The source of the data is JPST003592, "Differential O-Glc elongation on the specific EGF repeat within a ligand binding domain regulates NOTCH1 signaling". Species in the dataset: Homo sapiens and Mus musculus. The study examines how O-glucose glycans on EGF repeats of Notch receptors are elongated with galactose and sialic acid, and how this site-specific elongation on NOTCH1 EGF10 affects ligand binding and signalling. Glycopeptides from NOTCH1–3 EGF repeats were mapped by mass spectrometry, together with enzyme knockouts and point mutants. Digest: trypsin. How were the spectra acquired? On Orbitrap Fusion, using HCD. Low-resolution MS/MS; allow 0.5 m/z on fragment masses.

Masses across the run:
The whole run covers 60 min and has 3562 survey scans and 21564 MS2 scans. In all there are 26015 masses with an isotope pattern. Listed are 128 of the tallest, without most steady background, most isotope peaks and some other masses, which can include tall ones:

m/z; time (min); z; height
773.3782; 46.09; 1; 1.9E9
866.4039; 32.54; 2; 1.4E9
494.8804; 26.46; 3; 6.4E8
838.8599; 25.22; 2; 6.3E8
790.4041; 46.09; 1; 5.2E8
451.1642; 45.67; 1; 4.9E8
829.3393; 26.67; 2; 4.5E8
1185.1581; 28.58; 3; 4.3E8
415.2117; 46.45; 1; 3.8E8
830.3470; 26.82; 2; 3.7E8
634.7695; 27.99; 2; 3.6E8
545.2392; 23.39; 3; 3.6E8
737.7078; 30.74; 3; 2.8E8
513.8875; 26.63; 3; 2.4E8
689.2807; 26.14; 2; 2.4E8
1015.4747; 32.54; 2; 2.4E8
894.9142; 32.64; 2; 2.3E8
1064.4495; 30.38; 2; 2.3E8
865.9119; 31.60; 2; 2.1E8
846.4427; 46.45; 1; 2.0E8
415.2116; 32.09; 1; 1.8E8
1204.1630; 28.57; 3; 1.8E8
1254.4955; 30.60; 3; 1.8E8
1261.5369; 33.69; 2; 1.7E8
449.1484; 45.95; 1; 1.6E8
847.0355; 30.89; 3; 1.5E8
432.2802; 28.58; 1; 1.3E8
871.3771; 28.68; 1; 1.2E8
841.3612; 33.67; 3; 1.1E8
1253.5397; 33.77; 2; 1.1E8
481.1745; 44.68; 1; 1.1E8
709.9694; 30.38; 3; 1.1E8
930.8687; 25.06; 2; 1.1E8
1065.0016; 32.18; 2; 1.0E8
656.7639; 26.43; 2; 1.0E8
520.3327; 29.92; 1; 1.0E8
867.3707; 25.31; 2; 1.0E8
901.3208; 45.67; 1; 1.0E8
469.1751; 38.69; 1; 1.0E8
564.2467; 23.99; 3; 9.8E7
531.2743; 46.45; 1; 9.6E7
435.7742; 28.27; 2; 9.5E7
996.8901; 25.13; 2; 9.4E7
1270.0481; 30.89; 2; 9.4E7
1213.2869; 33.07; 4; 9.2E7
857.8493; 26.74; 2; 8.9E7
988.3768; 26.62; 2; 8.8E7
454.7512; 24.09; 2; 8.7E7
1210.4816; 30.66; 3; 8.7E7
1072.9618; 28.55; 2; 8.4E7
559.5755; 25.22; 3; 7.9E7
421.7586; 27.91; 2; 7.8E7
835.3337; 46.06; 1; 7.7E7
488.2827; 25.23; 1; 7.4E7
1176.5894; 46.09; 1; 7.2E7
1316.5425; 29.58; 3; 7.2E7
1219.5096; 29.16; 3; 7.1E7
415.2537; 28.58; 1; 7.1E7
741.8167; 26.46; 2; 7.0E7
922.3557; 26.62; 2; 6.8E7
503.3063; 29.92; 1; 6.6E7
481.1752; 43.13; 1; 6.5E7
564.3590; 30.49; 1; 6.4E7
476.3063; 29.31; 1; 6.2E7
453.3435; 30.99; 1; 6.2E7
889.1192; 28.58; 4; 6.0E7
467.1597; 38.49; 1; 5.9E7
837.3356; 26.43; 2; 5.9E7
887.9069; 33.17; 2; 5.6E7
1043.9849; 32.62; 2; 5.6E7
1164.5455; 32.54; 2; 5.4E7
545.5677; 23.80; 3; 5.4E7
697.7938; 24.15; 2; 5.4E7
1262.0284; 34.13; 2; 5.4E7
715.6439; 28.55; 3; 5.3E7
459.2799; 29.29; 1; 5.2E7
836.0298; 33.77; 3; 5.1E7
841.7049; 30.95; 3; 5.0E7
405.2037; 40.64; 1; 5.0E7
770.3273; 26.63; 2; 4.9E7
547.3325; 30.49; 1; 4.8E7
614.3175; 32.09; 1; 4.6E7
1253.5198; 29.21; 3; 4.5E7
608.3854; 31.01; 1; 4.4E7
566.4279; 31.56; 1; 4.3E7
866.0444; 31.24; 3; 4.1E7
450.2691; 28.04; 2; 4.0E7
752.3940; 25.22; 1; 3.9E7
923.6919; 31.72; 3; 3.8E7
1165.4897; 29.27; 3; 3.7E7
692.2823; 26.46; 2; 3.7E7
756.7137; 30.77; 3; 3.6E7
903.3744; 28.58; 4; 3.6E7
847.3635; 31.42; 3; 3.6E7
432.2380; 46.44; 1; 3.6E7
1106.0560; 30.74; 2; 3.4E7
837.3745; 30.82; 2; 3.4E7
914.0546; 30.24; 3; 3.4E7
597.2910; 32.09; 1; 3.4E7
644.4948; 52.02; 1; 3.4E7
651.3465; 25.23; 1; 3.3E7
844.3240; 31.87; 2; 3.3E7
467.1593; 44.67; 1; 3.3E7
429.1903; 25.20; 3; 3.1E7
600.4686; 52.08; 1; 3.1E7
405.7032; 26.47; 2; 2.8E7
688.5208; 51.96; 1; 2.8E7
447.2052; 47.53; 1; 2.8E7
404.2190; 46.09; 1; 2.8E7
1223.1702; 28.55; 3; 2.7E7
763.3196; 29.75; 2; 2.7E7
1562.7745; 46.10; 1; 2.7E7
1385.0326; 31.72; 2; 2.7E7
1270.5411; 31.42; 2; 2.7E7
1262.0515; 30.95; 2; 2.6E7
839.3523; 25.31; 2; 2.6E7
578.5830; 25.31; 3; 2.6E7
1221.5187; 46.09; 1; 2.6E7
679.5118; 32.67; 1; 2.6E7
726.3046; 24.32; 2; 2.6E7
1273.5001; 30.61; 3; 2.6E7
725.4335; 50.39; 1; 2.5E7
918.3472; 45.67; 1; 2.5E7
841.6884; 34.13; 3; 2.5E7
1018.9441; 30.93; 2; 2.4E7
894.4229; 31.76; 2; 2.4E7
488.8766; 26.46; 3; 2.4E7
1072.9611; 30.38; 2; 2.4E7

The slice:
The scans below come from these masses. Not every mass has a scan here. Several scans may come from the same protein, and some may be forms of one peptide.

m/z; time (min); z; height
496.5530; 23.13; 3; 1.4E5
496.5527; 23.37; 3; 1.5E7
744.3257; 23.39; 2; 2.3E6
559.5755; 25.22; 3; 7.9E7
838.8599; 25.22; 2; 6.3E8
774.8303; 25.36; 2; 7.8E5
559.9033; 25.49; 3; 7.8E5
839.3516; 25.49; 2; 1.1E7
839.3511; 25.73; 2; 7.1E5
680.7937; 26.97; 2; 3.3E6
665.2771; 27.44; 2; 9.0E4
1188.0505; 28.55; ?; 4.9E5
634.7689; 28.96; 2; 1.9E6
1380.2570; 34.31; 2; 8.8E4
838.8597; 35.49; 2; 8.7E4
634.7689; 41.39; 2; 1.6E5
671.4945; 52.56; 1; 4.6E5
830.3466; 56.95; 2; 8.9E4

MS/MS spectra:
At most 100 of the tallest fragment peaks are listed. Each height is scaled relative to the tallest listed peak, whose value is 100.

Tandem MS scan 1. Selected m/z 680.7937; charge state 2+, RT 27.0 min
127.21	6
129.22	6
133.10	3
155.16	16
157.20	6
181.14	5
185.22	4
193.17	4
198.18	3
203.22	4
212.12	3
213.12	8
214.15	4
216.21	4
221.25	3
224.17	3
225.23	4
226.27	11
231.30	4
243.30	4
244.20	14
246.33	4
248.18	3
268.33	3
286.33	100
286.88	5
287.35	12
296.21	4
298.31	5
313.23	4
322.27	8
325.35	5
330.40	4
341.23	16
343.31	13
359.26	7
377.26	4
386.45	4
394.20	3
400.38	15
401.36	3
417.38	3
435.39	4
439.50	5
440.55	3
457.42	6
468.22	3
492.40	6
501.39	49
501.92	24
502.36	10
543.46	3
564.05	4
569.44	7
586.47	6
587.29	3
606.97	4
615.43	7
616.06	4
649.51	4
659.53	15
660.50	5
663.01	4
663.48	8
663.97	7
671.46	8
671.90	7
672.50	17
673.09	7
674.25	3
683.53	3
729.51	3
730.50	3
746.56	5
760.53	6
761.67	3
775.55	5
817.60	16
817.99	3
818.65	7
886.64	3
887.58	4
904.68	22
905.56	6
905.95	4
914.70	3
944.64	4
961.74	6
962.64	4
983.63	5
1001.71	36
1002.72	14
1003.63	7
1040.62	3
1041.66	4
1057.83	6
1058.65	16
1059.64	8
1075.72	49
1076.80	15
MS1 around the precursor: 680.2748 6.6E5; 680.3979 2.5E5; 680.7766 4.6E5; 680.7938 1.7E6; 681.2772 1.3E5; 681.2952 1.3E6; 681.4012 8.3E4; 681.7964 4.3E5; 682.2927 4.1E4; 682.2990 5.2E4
Fragment ions: 286.33 [y3] | 1075.72 [b9] | 904.68 [y8] | 1058.65 [b9-17] | 400.38 [y4] | 1076.80 [b9 13C] | 244.20 [b2] | 343.31 [b3] | 226.27 [b2-18] | 1059.64 [b9-17 13C] | 615.43 [y6] | 569.44 [b5-17] | 457.42 [b4] | 586.47 [b5] | 905.56 [y8 13C] | 325.35 [b3-18] | 775.55 [y7] | 216.21 [a2] | 587.29 [b5 13C] | 268.33 [y3-18] | 401.36 [y4 13C]
Sequence: QDVNEC[Carbamidomethyl]SQNPGL
ID confidence: 0.99
Protein: Neurogenic locus notch homolog protein 1 (Notch1, Q01705, Mus musculus)

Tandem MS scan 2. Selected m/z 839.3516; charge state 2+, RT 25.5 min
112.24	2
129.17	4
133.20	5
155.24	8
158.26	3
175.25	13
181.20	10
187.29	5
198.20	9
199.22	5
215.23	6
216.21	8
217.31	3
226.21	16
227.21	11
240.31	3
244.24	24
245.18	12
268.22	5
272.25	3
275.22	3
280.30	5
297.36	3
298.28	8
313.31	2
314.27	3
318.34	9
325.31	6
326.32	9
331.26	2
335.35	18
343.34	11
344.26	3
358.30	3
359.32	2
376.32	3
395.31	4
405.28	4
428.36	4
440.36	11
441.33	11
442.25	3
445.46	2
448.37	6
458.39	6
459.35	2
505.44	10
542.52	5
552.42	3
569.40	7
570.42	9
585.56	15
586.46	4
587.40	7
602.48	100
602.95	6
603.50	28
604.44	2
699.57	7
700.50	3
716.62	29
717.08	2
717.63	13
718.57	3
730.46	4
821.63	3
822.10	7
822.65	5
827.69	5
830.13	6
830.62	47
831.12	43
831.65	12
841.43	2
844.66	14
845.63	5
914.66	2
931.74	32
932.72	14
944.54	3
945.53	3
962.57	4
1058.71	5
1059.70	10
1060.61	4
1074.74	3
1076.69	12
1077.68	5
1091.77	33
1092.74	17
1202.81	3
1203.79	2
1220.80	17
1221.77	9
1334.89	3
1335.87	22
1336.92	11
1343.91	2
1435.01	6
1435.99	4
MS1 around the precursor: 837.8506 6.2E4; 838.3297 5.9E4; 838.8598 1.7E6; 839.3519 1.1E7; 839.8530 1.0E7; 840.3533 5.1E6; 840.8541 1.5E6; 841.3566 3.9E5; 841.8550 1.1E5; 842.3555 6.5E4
Fragment ions: 602.48 [y5] | 830.62 [precursor-18(2+)] | 1091.77 [y9] | 931.74 [y8] | 716.62 [y6] | 244.24 [b2] | 1335.87 [y11] | 335.35 [y2] | 1220.80 [y10] | 1092.74 [y9 13C] | 226.21 [b2-18] | 585.56 [y5-17] | 844.66 [y7] | 932.72 [y8 13C] | 175.25 [y1] | 1076.69 [b9] | 1336.92 [y11 13C] | 441.33 [b4-17] | 343.34 [b3] | 440.36 [b4-18] | 1059.70 [b9-17] | 505.44 [y4] | 318.34 [y2-17] | 326.32 [b3-17] | 1221.77 [y10 13C] | 570.42 [b5-17] | 216.21 [a2] | 699.57 [y6-17] | 587.40 [b5] | 569.40 [b5-18] | 458.39 [b4] | 325.31 [b3-18] | 448.37 [y3] | 827.69 [y7-17] | 1077.68 [b9 13C] | 1058.71 [b9-18] | 845.63 [y7 13C] | 962.57 [b8] | 1060.61 [b9-17 13C] | 730.46 [b6-17] | 586.46 [y5-17 13C] | 1074.74 [y9-17] | 944.54 [b8-18] | 158.26 [y1-17] | 442.25 [b4-17 13C] | 700.50 [y6-17 13C] | 914.66 [y8-17] | 1343.91 [b12] | 459.35 [b4 13C]
Sequence: QDVN[Deamidated]EC[Carbamidomethyl]SQNPGLC[Carbamidomethyl]R
ID confidence: 0.99
Protein: Neurogenic locus notch homolog protein 1 (Notch1, Q01705, Mus musculus)

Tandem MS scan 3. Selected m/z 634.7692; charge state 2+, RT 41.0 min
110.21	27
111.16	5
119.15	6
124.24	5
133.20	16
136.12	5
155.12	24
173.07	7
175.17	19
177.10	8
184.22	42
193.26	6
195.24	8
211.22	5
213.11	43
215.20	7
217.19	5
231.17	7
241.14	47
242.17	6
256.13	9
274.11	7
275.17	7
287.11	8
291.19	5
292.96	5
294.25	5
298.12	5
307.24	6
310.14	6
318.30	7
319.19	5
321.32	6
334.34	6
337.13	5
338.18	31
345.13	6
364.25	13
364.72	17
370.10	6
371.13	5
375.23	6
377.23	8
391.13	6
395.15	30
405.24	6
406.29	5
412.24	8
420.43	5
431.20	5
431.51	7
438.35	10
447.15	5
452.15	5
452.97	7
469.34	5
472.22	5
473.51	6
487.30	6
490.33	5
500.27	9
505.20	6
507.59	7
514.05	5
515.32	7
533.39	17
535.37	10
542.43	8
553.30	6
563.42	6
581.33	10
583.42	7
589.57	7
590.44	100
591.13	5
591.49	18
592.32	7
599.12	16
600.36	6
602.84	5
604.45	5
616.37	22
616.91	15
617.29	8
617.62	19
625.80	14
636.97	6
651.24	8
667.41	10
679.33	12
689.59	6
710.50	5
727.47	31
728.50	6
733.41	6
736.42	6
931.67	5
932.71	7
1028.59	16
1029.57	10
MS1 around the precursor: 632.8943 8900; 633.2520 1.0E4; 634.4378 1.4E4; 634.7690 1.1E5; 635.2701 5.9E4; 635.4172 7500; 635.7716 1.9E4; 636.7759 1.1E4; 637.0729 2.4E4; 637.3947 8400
Fragment ions: 590.44 [y5] | 241.14 [b2] | 213.11 [a2] | 338.18 [b3] | 727.47 [y6] | 395.15 [b4] | 110.21 [Imm-H] | 175.17 [y1] | 533.39 [y4] | 1028.59 [y9] | 625.80 [precursor-18(2+)] | 364.25 [y6(2+)] | 679.33 [b6] | 1029.57 [y9 13C] | 377.23 [b4-18] | 736.42 [b7] | 728.50 [y6 13C] | 310.14 [a3]
Sequence: C[Pyro-carbamidomethyl]PPGFHGPTC[Carbamidomethyl]R
ID confidence: 0.75
Also possible: anything else 0.25
Protein: Neurogenic locus notch homolog protein 1 (Notch1, Q01705, Mus musculus), if the peptide is right

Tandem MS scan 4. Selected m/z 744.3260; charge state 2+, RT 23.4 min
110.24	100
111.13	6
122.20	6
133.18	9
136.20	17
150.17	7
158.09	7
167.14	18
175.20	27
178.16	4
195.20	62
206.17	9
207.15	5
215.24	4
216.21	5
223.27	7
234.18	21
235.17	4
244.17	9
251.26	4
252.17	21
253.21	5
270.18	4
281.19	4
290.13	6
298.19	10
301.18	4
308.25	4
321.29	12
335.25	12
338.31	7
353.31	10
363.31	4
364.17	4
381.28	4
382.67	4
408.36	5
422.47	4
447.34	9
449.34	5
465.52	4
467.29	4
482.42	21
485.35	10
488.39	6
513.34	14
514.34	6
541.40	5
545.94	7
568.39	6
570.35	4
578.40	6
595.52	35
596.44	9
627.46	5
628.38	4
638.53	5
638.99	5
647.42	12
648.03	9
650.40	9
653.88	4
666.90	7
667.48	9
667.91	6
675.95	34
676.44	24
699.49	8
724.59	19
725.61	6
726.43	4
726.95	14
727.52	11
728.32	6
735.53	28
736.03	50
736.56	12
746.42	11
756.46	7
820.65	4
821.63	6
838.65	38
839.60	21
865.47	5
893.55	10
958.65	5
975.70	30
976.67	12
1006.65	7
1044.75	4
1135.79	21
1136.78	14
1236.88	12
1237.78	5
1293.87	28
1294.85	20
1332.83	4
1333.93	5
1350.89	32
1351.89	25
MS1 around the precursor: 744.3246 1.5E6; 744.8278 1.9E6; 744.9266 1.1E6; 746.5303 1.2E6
Fragment ions: 195.20 [b2] | 838.65 [y7] | 595.52 [y5] | 675.95 [y12(2+)] | 1350.89 [y12] | 975.70 [y8] | 1293.87 [y11] | 735.53 [precursor-18(2+)] | 175.20 [y1] | 1351.89 [y12 13C] | 234.18 [b3-18] | 252.17 [b3] | 1135.79 [y9] | 839.60 [y7 13C] | 482.42 [y4] | 1294.85 [y11 13C] | 724.59 [y6] | 167.14 [a2] | 136.20 [Imm-Y] | 1136.78 [y9 13C] | 513.34 [b5] | 976.67 [y8 13C] | 321.29 [y2-17] | 335.25 [b4-18] | 1236.88 [y10] | 647.42 [y11(2+)] | 746.42 [b7-18] | 353.31 [b4] | 893.55 [b8] | 485.35 [a5] | 447.34 [b8(2+)] | 650.40 [b6] | 596.44 [y5 13C] | 1006.65 [b9] | 338.31 [y2] | 821.63 [y7-17] | 514.34 [b5 13C] | 725.61 [y6 13C] | 578.40 [y5-17] | 488.39 [y8(2+)] | 1237.78 [y10 13C] | 958.65 [y8-17] | 408.36 [y3-17] | 465.52 [y4-17] | 820.65 [y7-18] | 1332.83 [y12-18]
Sequence: HGGTC[Carbamidomethyl]HNEIGSYR
ID confidence: 0.99
Protein: Neurogenic locus notch homolog protein 1 (Notch1, Q01705, Mus musculus)

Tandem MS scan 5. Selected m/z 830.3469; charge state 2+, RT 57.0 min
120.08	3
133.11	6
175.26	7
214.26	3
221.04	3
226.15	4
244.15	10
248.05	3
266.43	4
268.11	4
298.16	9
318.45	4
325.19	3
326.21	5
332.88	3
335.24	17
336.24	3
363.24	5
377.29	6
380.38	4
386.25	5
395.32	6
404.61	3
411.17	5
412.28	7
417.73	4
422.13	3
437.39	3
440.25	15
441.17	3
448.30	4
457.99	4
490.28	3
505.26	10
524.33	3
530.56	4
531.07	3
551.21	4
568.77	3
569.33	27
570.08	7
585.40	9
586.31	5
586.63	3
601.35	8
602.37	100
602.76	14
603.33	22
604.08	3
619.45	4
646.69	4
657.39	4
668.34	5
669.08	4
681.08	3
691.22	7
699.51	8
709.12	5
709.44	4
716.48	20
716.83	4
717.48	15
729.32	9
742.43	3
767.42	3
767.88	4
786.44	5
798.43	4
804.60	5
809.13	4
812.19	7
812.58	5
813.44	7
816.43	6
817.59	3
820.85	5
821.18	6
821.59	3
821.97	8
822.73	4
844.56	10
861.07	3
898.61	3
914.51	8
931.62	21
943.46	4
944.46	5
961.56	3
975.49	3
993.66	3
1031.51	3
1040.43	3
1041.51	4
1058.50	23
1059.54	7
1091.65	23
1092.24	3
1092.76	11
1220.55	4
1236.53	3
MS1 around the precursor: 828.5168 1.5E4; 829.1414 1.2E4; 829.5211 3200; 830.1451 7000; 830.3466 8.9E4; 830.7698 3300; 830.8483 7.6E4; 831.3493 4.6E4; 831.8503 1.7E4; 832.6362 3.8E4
Relative to scan 2, the neutral mass is about 18.01 Da lighter. Shared peaks include that scan's y3, y4, y5, y6, y7, y8, y9 and y10. Shifted by that mass: scan 2's b4 to 440.25, b5 to 569.33, b8 to 944.46, b9 to 1058.50.
Fragment ions: 602.37 [y5] | 569.33 [b5] | 1058.50 [b9] | 1091.65 [y9] | 931.62 [y8] | 716.48 [y6] | 335.24 [y2] | 440.25 [b4] | 844.56 [y7] | 505.26 [y4] | 585.40 [y5-17] | 729.32 [b6] | 298.16 [a3] | 699.51 [y6-17] | 914.51 [y8-17] | 175.26 [y1] | 412.28 [a4] | 1059.54 [b9 13C] | 816.43 [b7] | 326.21 [b3] | 944.46 [b8] | 798.43 [b7-18] | 448.30 [y3] | 1220.55 [y10] | 1041.51 [b9-17] | 441.17 [b4 13C] | 1040.43 [b9-18] | 817.59 [b7 13C]
Sequence: [Gln->pyro-Glu]-QDVNEC[Carbamidomethyl]SQNPGLC[Carbamidomethyl]R
ID confidence: 0.99
Protein: Neurogenic locus notch homolog protein 1 (Notch1, Q01705, Mus musculus)

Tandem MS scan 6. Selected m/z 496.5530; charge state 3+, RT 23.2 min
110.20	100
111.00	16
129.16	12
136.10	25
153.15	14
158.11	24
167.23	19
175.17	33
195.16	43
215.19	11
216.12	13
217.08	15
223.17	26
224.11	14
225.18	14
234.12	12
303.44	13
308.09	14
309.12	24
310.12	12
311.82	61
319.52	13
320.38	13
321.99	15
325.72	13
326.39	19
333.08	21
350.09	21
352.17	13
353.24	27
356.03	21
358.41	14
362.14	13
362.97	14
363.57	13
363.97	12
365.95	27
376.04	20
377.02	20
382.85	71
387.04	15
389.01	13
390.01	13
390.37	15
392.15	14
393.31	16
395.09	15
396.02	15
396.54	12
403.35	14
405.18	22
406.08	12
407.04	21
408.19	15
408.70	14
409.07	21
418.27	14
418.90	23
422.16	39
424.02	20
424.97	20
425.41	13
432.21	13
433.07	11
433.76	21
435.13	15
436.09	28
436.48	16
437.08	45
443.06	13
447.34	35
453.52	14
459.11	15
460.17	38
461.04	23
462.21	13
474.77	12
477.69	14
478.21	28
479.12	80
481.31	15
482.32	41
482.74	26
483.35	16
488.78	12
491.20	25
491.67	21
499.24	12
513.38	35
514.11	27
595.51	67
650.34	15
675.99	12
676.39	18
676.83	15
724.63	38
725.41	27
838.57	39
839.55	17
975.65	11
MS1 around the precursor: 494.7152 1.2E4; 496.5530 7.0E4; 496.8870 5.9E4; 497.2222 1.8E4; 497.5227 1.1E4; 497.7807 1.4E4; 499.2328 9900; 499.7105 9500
Same neutral mass as scan 4, in a different charge state and at about the same time. Recurring here: that scan's b8(2+), y1, y4, y5, y6, y7, y8 and y12(2+).
Fragment ions: 110.20 [Imm-H] | 382.85 [b7(2+)] | 595.51 [y5] | 195.16 [b2] | 482.32 [y4] | 838.57 [y7] | 724.63 [y6] | 447.34 [b8(2+)] | 513.38 [b5] | 175.17 [y1] | 353.24 [b4] | 136.10 [Imm-Y] | 167.23 [a2] | 839.55 [y7 13C] | 650.34 [b6] | 362.97 [y6(2+)] | 425.41 [y3] | 325.72 [b6(2+)] | 675.99 [y12(2+)] | 975.65 [y8]
Sequence: HGGTC[Carbamidomethyl]HNEIGSYR
ID confidence: 0.99
Protein: Neurogenic locus notch homolog protein 1 (Notch1, Q01705, Mus musculus)

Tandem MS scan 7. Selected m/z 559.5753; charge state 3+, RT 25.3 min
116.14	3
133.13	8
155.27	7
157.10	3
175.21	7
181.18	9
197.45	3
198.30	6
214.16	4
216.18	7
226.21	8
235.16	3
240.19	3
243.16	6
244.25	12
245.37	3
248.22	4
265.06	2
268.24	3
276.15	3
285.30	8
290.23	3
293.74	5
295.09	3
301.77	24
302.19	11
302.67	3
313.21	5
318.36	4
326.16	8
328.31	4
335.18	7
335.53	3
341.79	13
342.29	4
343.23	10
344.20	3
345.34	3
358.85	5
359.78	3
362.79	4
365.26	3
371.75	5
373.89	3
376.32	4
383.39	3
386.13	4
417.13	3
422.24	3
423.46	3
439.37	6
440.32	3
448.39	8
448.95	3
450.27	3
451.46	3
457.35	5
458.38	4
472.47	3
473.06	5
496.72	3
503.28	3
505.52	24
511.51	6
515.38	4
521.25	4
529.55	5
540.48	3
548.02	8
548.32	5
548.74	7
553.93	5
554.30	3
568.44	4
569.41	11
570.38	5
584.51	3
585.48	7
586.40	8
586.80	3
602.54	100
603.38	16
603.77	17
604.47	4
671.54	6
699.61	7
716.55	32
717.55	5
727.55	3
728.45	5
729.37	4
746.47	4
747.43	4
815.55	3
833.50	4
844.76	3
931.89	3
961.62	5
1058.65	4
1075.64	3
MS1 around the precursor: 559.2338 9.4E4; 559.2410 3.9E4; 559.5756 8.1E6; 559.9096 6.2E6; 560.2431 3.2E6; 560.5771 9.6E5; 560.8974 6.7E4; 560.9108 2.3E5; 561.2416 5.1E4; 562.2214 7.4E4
Against scan 2, the neutral mass is about 0.98 Da lighter. The peaks in common include that scan's b2, b3, y1, y3, y4, y5 and y6.
Fragment ions: 602.54 [y5] | 716.55 [y6] | 505.52 [y4] | 301.77 [y5(2+)] | 603.38 [y5 13C] | 244.25 [b2] | 569.41 [b5-17] | 343.23 [b3] | 448.39 [y3] | 226.21 [b2-18] | 586.40 [b5] | 175.21 [y1] | 961.62 [b8] | 457.35 [b4] | 570.38 [b5-17 13C] | 746.47 [b6] | 833.50 [b7] | 1075.64 [b9]
Sequence: QDVNEC[Carbamidomethyl]SQNPGLC[Carbamidomethyl]R
ID confidence: 0.99
Protein: Neurogenic locus notch homolog protein 1 (Notch1, Q01705, Mus musculus)

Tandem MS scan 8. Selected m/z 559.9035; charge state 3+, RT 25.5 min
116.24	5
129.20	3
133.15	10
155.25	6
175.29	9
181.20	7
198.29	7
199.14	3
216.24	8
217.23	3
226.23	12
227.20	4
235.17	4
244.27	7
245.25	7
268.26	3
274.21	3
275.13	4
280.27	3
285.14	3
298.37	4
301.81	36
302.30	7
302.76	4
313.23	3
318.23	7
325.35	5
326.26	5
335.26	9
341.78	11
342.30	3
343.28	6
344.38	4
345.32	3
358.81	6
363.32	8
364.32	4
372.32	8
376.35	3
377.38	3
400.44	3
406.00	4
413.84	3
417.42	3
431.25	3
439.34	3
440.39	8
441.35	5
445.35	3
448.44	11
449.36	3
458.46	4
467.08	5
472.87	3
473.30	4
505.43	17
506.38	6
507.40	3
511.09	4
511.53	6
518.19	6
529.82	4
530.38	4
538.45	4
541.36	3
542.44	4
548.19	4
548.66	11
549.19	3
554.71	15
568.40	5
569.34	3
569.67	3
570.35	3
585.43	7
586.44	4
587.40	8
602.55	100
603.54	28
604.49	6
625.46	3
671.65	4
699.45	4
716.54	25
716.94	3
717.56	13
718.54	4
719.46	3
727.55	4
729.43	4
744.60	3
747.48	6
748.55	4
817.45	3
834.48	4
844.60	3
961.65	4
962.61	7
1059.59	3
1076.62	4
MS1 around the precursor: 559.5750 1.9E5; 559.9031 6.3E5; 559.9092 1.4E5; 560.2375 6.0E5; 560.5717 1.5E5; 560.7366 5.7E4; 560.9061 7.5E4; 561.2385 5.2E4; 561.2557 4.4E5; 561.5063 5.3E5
Same neutral mass as scan 2, in a different charge state and at about the same time. Recurring here: that scan's b9, y1, y2, y3, y4, y5, y6 and y7.
Fragment ions: 602.55 [y5] | 301.81 [y5(2+)] | 603.54 [y5 13C] | 716.54 [y6] | 505.43 [y4] | 226.23 [b2-18] | 448.44 [y3] | 175.29 [y1] | 335.26 [y2] | 216.24 [a2] | 440.39 [b4-18] | 244.27 [b2] | 962.61 [b8] | 747.48 [b6] | 343.28 [b3] | 506.38 [y4 13C] | 326.26 [b3-17] | 325.35 [b3-18] | 834.48 [b7] | 748.55 [b6 13C] | 1076.62 [b9] | 729.43 [b6-18] | 449.36 [y3 13C] | 844.60 [y7]
Sequence: QDVN[Deamidated]EC[Carbamidomethyl]SQNPGLC[Carbamidomethyl]R
ID confidence: 0.95
Protein: Neurogenic locus notch homolog protein 1 (Notch1, Q01705, Mus musculus)

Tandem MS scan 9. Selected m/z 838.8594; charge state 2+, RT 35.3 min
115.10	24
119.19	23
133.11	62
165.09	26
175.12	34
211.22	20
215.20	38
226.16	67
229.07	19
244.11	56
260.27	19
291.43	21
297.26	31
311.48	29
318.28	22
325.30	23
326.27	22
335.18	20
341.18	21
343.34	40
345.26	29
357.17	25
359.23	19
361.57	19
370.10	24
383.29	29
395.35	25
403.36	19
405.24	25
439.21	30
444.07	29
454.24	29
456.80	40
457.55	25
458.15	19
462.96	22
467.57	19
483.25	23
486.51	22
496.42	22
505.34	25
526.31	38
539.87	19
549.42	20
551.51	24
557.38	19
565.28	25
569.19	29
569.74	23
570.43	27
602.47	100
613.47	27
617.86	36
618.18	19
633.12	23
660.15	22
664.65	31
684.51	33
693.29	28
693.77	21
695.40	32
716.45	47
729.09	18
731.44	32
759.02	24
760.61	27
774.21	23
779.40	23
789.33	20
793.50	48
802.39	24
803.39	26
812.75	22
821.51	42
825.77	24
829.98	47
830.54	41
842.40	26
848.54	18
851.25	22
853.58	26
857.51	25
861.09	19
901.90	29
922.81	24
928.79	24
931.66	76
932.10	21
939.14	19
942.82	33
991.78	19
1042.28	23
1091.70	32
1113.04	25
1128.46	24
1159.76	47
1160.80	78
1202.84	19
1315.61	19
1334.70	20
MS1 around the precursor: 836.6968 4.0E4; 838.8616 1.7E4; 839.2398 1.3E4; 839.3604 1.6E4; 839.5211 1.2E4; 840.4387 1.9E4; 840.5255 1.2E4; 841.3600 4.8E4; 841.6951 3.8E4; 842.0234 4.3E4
The same neutral mass as scan 7, in a different charge state, but 10 min later. Recurring here: scan 7's b2, b3, y1, y4, y5 and y6.
Fragment ions: 602.47 [y5] | 931.66 [y8] | 226.16 [b2-18] | 244.11 [b2] | 829.98 [precursor-18(2+)] | 716.45 [y6] | 343.34 [b3] | 175.12 [y1] | 1091.70 [y9] | 439.21 [b4-18] | 569.19 [b5-17] | 457.55 [b4 or y8-18(2+)] | 505.34 [y4] | 325.30 [b3-18] | 318.28 [y2-17] | 1334.70 [y11] | 335.18 [y2]
Sequence: QDVNEC[Carbamidomethyl]SQNPGLC[Carbamidomethyl]R
ID confidence: 0.99
Protein: Neurogenic locus notch homolog protein 1 (Notch1, Q01705, Mus musculus)

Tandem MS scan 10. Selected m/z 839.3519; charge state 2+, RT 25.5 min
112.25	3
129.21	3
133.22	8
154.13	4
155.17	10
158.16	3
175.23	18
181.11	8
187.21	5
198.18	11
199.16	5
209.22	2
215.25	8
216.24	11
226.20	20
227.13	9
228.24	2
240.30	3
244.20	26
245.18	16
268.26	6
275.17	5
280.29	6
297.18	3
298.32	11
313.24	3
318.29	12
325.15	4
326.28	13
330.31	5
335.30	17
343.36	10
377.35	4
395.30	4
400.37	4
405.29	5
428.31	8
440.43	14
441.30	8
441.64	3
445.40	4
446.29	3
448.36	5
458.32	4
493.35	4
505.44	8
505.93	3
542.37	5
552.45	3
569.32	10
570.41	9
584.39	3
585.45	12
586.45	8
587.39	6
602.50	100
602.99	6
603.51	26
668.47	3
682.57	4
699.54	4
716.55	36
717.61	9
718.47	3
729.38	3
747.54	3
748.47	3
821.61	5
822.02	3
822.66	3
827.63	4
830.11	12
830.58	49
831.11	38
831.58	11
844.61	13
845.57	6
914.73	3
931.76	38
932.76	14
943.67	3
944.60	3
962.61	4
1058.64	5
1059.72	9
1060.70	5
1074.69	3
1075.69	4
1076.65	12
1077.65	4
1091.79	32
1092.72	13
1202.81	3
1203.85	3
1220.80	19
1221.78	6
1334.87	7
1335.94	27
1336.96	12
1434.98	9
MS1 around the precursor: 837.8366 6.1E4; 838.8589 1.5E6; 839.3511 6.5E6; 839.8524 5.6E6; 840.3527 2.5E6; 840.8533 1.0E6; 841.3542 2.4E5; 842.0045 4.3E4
Same neutral mass as scan 8, at another charge and at about the same time. Recurring here: that scan's b9, y1, y2, y3, y4, y5, y6 and y7.
Fragment ions: 602.50 [y5] | 830.58 [precursor-18(2+)] | 931.76 [y8] | 716.55 [y6] | 1091.79 [y9] | 1335.94 [y11] | 244.20 [b2] | 226.20 [b2-18] | 1220.80 [y10] | 175.23 [y1] | 335.30 [y2] | 932.76 [y8 13C] | 440.43 [b4-18] | 844.61 [y7] | 1092.72 [y9 13C] | 326.28 [b3-17] | 585.45 [y5-17] | 318.29 [y2-17] | 1336.96 [y11 13C] | 1076.65 [b9] | 216.24 [a2] | 569.32 [b5-18] | 343.36 [b3] | 1434.98 [y12] | 717.61 [y6 13C] | 505.44 [y4] | 1221.78 [y10 13C] | 845.57 [y7 13C] | 1058.64 [b9-18] | 448.36 [y3] | 699.54 [y6-17] | 458.32 [b4] | 962.61 [b8] | 827.63 [y7-17] | 1077.65 [b9 13C] | 729.38 [b6-18] | 1074.69 [y9-17] | 944.60 [b8-18] | 747.54 [b6] | 584.39 [y5-18] | 668.47 [y11(2+)]
Sequence: QDVN[Deamidated]EC[Carbamidomethyl]SQNPGLC[Carbamidomethyl]R
ID confidence: 0.99
Protein: Neurogenic locus notch homolog protein 1 (Notch1, Q01705, Mus musculus)

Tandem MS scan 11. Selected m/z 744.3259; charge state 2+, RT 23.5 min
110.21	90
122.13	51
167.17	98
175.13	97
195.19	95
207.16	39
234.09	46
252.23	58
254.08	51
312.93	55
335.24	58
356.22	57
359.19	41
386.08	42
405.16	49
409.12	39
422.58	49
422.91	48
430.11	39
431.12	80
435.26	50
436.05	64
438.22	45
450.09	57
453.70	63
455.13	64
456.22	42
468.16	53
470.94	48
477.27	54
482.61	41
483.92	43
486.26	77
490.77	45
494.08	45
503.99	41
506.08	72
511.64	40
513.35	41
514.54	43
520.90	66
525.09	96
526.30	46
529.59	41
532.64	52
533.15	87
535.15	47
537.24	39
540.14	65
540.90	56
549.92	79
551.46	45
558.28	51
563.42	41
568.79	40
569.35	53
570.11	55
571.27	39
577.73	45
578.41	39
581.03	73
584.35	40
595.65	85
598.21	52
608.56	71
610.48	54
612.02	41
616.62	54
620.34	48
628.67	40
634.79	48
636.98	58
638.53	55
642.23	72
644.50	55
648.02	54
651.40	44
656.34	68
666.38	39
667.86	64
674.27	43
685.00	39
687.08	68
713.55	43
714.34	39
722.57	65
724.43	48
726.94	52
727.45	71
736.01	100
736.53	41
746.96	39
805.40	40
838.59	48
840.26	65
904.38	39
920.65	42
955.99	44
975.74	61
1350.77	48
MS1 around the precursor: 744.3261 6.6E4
Same neutral mass as scan 6, at another charge and at about the same time. Shared peaks include that scan's b2, b5, y1, y6, y7 and y8.
Fragment ions: 167.17 [a2] | 175.13 [y1] | 195.19 [b2] | 975.74 [y8] | 252.23 [b3] | 838.59 [y7] | 1350.77 [y12] | 724.43 [y6] | 513.35 [b5]
Sequence: HGGTC[Carbamidomethyl]HNEIGSYR
ID confidence: 0.99
Protein: Neurogenic locus notch homolog protein 1 (Notch1, Q01705, Mus musculus)

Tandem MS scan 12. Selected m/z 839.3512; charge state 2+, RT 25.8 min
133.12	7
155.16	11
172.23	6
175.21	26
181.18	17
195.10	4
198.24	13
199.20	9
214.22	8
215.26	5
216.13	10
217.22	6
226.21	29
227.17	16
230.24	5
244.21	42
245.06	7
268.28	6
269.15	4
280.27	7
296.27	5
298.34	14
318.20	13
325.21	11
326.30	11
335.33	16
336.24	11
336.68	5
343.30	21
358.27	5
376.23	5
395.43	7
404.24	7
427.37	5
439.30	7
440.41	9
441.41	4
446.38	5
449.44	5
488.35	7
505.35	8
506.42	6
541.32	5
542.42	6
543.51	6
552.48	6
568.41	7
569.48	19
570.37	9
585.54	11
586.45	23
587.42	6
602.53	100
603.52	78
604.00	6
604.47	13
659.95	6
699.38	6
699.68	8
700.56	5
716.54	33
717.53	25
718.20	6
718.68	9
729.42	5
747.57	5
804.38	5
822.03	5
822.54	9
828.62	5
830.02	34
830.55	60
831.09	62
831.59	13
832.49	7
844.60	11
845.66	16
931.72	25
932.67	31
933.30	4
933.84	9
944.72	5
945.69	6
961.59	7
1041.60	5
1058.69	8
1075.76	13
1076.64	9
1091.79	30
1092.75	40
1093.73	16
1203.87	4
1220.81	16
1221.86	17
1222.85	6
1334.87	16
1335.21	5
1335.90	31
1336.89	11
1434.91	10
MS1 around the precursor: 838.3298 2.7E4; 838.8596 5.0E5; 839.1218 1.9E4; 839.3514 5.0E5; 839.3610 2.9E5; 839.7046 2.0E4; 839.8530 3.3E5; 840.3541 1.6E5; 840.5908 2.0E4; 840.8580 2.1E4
The same precursor as scan 2 and at about the same time. A modification may sit on another residue here, which would move the fragments between the two sites. Recurring here: scan 2's b2, b3, y1, y2, y4, y5 and y11.
Fragment ions: 602.53 [y5] | 830.55 [precursor-18(2+)] | 244.21 [b2] | 1092.75 [y9] | 932.67 [y8] | 1335.90 [y11] | 226.21 [b2-18] | 175.21 [y1] | 586.45 [b5] | 343.30 [b3] | 569.48 [b5-17] | 1221.86 [y10] | 845.66 [y7] | 335.33 [y2] | 1093.73 [y9 13C] | 585.54 [y5-17] | 326.30 [b3-17] | 325.21 [b3-18] | 1336.89 [y11 13C] | 1434.91 [y12] | 216.13 [a2] | 440.41 [b4-17] | 570.37 [b5-17 13C] | 1058.69 [b9-18] | 505.35 [y4] | 568.41 [b5-18] | 961.59 [b8] | 439.30 [b4-18] | 488.35 [y4-17] | 1222.85 [y10 13C] | 587.42 [b5 13C] | 729.42 [b6-17] | 828.62 [y7-17]
Sequence: QDVNEC[Carbamidomethyl]SQN[Deamidated]PGLC[Carbamidomethyl]R
ID confidence: 0.55
Also possible: QDVNEC[Carbamidomethyl]SQ[Deamidated]NPGLC[Carbamidomethyl]R 0.40
The fragments leave the site open.
Protein: Neurogenic locus notch homolog protein 1 (Notch1, Q01705, Mus musculus)

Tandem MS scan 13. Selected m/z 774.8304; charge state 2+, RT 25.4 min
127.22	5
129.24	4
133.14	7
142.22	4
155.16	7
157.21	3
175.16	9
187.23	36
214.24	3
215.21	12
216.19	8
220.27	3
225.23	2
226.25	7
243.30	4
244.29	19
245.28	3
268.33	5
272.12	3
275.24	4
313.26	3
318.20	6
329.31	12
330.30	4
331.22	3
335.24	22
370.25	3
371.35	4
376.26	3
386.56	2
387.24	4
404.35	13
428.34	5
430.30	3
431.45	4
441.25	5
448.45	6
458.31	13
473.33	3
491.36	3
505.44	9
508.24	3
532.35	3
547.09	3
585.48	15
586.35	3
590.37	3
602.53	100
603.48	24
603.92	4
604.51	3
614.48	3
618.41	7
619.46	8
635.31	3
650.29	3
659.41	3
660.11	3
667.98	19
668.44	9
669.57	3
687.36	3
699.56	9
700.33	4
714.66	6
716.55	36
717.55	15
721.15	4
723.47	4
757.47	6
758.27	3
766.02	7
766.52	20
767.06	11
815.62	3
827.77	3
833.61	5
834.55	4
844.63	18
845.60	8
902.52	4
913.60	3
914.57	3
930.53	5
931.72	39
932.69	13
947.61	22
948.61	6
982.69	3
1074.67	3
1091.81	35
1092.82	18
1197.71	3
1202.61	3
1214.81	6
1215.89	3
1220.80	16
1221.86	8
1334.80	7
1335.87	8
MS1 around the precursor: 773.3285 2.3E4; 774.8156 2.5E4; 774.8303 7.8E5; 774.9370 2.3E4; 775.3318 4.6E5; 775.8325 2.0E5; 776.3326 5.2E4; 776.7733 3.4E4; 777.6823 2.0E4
Compared with scan 7, the neutral mass is about 128.06 Da lighter. Recurring here: scan 7's y1, y3, y4, y5 and y6. Shifted by that mass: scan 7's b3 to 215.21 (b2 here), b4 to 329.31 (b3 here), b5 to 458.31 (b4 here), b6 to 618.41 (b5 here), b8 to 833.61 (b7 here).
Fragment ions: 602.53 [y5] | 931.72 [y8] | 187.23 [a2] | 716.55 [y6] | 1091.81 [y9] | 603.48 [y5 13C] | 335.24 [y2] | 947.61 [b8] | 667.98 [y11(2+)] | 844.63 [y7] | 1092.82 [y9 13C] | 1220.80 [y10] | 585.48 [y5-17] | 717.55 [y6 13C] | 932.69 [y8 13C] | 458.31 [b4] | 215.21 [b2] | 329.31 [b3] | 505.44 [y4] | 699.56 [y6-17] | 175.16 [y1] | 1221.86 [y10 13C] | 845.60 [y7 13C] | 618.41 [b5] | 1334.80 [y11] | 448.45 [y3] | 1214.81 [b11] | 948.61 [b8 13C] | 833.61 [b7] | 930.53 [b8-17] | 441.25 [b4-17] | 431.45 [y3-17] | 913.60 [y8-18] | 590.37 [a5] | 586.35 [y5-17 13C] | 1074.67 [y9-17] | 1202.61 [y10-18] | 157.21 [y1-18] | 815.62 [b7-18] | 687.36 [b6-18] | 1197.71 [b11-17] | 1215.89 [b11 13C]
Sequence: DVNEC[Carbamidomethyl]SQNPGLC[Carbamidomethyl]R
ID confidence: 0.99
Protein: Neurogenic locus notch homolog protein 1 (Notch1, Q01705, Mus musculus)

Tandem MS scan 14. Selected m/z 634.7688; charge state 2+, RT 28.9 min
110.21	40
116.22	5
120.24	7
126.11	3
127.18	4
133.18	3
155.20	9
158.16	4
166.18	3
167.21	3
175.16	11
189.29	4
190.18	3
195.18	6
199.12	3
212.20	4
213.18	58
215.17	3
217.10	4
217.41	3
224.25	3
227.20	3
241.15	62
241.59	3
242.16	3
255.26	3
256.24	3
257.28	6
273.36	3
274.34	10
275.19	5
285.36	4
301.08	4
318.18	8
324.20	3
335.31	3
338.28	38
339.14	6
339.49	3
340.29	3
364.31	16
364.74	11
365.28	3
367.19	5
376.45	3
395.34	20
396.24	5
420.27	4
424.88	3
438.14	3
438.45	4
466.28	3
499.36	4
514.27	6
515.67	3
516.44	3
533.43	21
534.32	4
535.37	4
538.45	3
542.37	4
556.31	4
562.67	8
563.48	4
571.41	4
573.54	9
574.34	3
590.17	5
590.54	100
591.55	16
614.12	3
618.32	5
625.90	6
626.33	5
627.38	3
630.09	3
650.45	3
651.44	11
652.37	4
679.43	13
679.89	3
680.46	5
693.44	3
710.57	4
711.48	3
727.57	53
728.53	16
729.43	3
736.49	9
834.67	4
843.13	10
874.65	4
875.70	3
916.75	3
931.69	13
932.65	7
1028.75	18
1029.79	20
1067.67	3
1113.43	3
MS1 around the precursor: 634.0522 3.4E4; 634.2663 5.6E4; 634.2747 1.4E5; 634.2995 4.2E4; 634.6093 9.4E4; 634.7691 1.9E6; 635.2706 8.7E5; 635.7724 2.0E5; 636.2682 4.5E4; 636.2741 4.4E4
Fragment ions: 590.54 [y5] | 241.15 [b2] | 213.18 [a2] | 727.57 [y6] | 110.21 [Imm-H] | 338.28 [b3] | 533.43 [y4] | 395.34 [b4] | 1028.75 [y9] | 364.31 [y6(2+)] | 591.55 [y5 13C] | 728.53 [y6 13C] | 679.43 [b6] | 931.69 [y8] | 651.44 [a6] | 175.16 [y1] | 573.54 [y5-17] | 736.49 [b7] | 318.18 [y2-17] | 932.65 [y8 13C] | 120.24 [Imm-F] | 116.22 [a1] | 396.24 [b4 13C] | 534.32 [y4 13C] | 542.37 [b5] | 874.65 [y7] | 335.31 [y2] | 574.34 [y5-17 13C]
Sequence: C[Pyro-carbamidomethyl]PPGFHGPTC[Carbamidomethyl]R
ID confidence: 0.90
Protein: Neurogenic locus notch homolog protein 1 (Notch1, Q01705, Mus musculus)

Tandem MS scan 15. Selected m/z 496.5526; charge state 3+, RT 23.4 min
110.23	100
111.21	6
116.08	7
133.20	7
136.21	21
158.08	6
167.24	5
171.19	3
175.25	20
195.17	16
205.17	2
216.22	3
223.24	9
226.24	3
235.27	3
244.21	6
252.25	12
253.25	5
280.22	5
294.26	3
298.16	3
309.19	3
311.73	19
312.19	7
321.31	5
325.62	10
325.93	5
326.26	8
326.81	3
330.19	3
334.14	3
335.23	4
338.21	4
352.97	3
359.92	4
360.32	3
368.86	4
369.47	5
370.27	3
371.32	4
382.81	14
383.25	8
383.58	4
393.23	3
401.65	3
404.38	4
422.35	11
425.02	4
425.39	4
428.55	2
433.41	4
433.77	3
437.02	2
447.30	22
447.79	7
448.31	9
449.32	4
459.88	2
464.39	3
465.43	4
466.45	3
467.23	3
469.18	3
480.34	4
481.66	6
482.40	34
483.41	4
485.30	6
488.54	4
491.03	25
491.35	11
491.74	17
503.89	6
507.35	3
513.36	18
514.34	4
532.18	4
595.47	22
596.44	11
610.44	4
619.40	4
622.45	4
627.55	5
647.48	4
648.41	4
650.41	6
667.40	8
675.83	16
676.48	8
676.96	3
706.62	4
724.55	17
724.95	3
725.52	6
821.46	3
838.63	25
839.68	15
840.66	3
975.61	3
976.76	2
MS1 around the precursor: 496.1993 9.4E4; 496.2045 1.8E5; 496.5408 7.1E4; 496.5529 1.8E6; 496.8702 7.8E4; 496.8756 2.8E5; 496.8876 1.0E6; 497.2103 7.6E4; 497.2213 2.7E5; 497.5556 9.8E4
Same precursor as scan 6 and at about the same time. The peaks in common include that scan's y1, y3, y4, y5, y6, y7, y8 and y12(2+).
Fragment ions: 110.23 [Imm-H] | 482.40 [y4] | 491.03 [precursor-18(3+)] | 838.63 [y7] | 595.47 [y5] | 447.30 [b8(2+)] | 136.21 [Imm-Y] | 175.25 [y1] | 513.36 [b5] | 724.55 [y6] | 195.17 [b2] | 675.83 [y12(2+)] | 839.68 [y7 13C] | 382.81 [b7(2+)] | 252.25 [b3] | 596.44 [y5 13C] | 325.62 [b6(2+)] | 503.89 [b9(2+)] | 650.41 [b6] | 167.24 [a2] | 425.39 [y3] | 514.34 [b5 13C] | 483.41 [y4 13C] | 975.61 [y8] | 464.39 [y4-18] | 976.76 [y8 13C]
Sequence: HGGTC[Carbamidomethyl]HNEIGSYR
ID confidence: 0.99
Protein: Neurogenic locus notch homolog protein 1 (Notch1, Q01705, Mus musculus)

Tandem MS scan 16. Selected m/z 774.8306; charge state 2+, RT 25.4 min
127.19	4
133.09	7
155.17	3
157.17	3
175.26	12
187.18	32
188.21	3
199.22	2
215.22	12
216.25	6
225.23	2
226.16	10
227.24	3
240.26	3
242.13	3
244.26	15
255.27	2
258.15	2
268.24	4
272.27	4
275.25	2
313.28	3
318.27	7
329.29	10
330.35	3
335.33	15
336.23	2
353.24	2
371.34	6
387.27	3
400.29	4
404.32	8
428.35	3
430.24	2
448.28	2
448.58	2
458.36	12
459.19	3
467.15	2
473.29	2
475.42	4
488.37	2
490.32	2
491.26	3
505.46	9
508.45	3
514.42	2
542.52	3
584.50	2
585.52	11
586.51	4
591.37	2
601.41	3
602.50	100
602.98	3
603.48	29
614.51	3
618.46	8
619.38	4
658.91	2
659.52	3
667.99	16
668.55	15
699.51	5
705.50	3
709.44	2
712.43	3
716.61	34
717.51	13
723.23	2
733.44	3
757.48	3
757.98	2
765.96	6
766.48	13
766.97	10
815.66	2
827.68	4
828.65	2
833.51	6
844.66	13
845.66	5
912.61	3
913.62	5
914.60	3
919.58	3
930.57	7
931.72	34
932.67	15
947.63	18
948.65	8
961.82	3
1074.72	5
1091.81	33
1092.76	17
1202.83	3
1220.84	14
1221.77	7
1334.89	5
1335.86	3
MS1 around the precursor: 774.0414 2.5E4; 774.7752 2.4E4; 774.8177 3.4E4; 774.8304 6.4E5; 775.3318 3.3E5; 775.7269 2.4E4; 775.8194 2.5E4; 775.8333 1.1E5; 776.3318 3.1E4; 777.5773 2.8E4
The same precursor as scan 13 and at about the same time. The peaks in common include that scan's y5, y6, y7, y8, y9, y10, y11 and y11(2+).
Fragment ions: 602.50 [y5] | 716.61 [y6] | 931.72 [y8] | 1091.81 [y9] | 187.18 [a2] | 947.63 [b8] | 1092.76 [y9 13C] | 667.99 [y11(2+)] | 335.33 [y2] | 932.67 [y8 13C] | 1220.84 [y10] | 844.66 [y7] | 717.51 [y6 13C] | 215.22 [b2] | 175.26 [y1] | 458.36 [b4] | 585.52 [y5-17] | 329.29 [b3] | 505.46 [y4] | 618.46 [b5] | 948.65 [b8 13C] | 318.27 [y2-17] | 1221.77 [y10 13C] | 930.57 [b8-17] | 833.51 [b7] | 699.51 [y6-17] | 1334.89 [y11] | 845.66 [y7 13C] | 913.62 [y8-18] | 1074.72 [y9-17] | 619.38 [b5 13C] | 586.51 [y5-17 13C] | 1335.86 [y11 13C] | 459.19 [b4 13C] | 705.50 [b6] | 601.41 [b5-17] | 448.28 [y3] | 584.50 [y5-18] | 488.37 [y4-17]
Sequence: DVNEC[Carbamidomethyl]SQNPGLC[Carbamidomethyl]R
ID confidence: 0.99
Protein: Neurogenic locus notch homolog protein 1 (Notch1, Q01705, Mus musculus)

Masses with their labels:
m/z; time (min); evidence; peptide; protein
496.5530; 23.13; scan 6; HGGTC[Carbamidomethyl]HNEIGSYR; Notch1
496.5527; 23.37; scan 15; HGGTC[Carbamidomethyl]HNEIGSYR; Notch1
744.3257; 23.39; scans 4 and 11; HGGTC[Carbamidomethyl]HNEIGSYR; Notch1
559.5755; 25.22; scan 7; QDVNEC[Carbamidomethyl]SQNPGLC[Carbamidomethyl]R; Notch1
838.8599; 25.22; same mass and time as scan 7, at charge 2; QDVNEC[Carbamidomethyl]SQNPGLC[Carbamidomethyl]R; Notch1
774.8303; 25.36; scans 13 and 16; DVNEC[Carbamidomethyl]SQNPGLC[Carbamidomethyl]R; Notch1
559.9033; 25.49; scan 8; QDVN[Deamidated]EC[Carbamidomethyl]SQNPGLC[Carbamidomethyl]R; Notch1
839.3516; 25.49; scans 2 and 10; QDVN[Deamidated]EC[Carbamidomethyl]SQNPGLC[Carbamidomethyl]R; Notch1
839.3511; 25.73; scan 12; QDVNEC[Carbamidomethyl]SQN[Deamidated]PGLC[Carbamidomethyl]R (site uncertain); Notch1
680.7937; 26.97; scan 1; QDVNEC[Carbamidomethyl]SQNPGL; Notch1
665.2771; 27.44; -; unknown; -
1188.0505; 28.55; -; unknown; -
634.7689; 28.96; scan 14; C[Pyro-carbamidomethyl]PPGFHGPTC[Carbamidomethyl]R; Notch1
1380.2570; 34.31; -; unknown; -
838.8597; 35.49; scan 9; QDVNEC[Carbamidomethyl]SQNPGLC[Carbamidomethyl]R; Notch1
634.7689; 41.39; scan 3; C[Pyro-carbamidomethyl]PPGFHGPTC[Carbamidomethyl]R (uncertain); Notch1, if the peptide is right
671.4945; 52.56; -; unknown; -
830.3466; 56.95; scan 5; [Gln->pyro-Glu]-QDVNEC[Carbamidomethyl]SQNPGLC[Carbamidomethyl]R; Notch1

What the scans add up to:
- Scans 1, 2, 4, 5, 6, 7, 8, 9, 10, 11, 12, 13, 14, 15 and 16: 5 peptides of Neurogenic locus notch homolog protein 1 (Notch1, Q01705, Mus musculus). These scans cover residues 166-203 of its 2531 residues. Scan 3 may belong here too.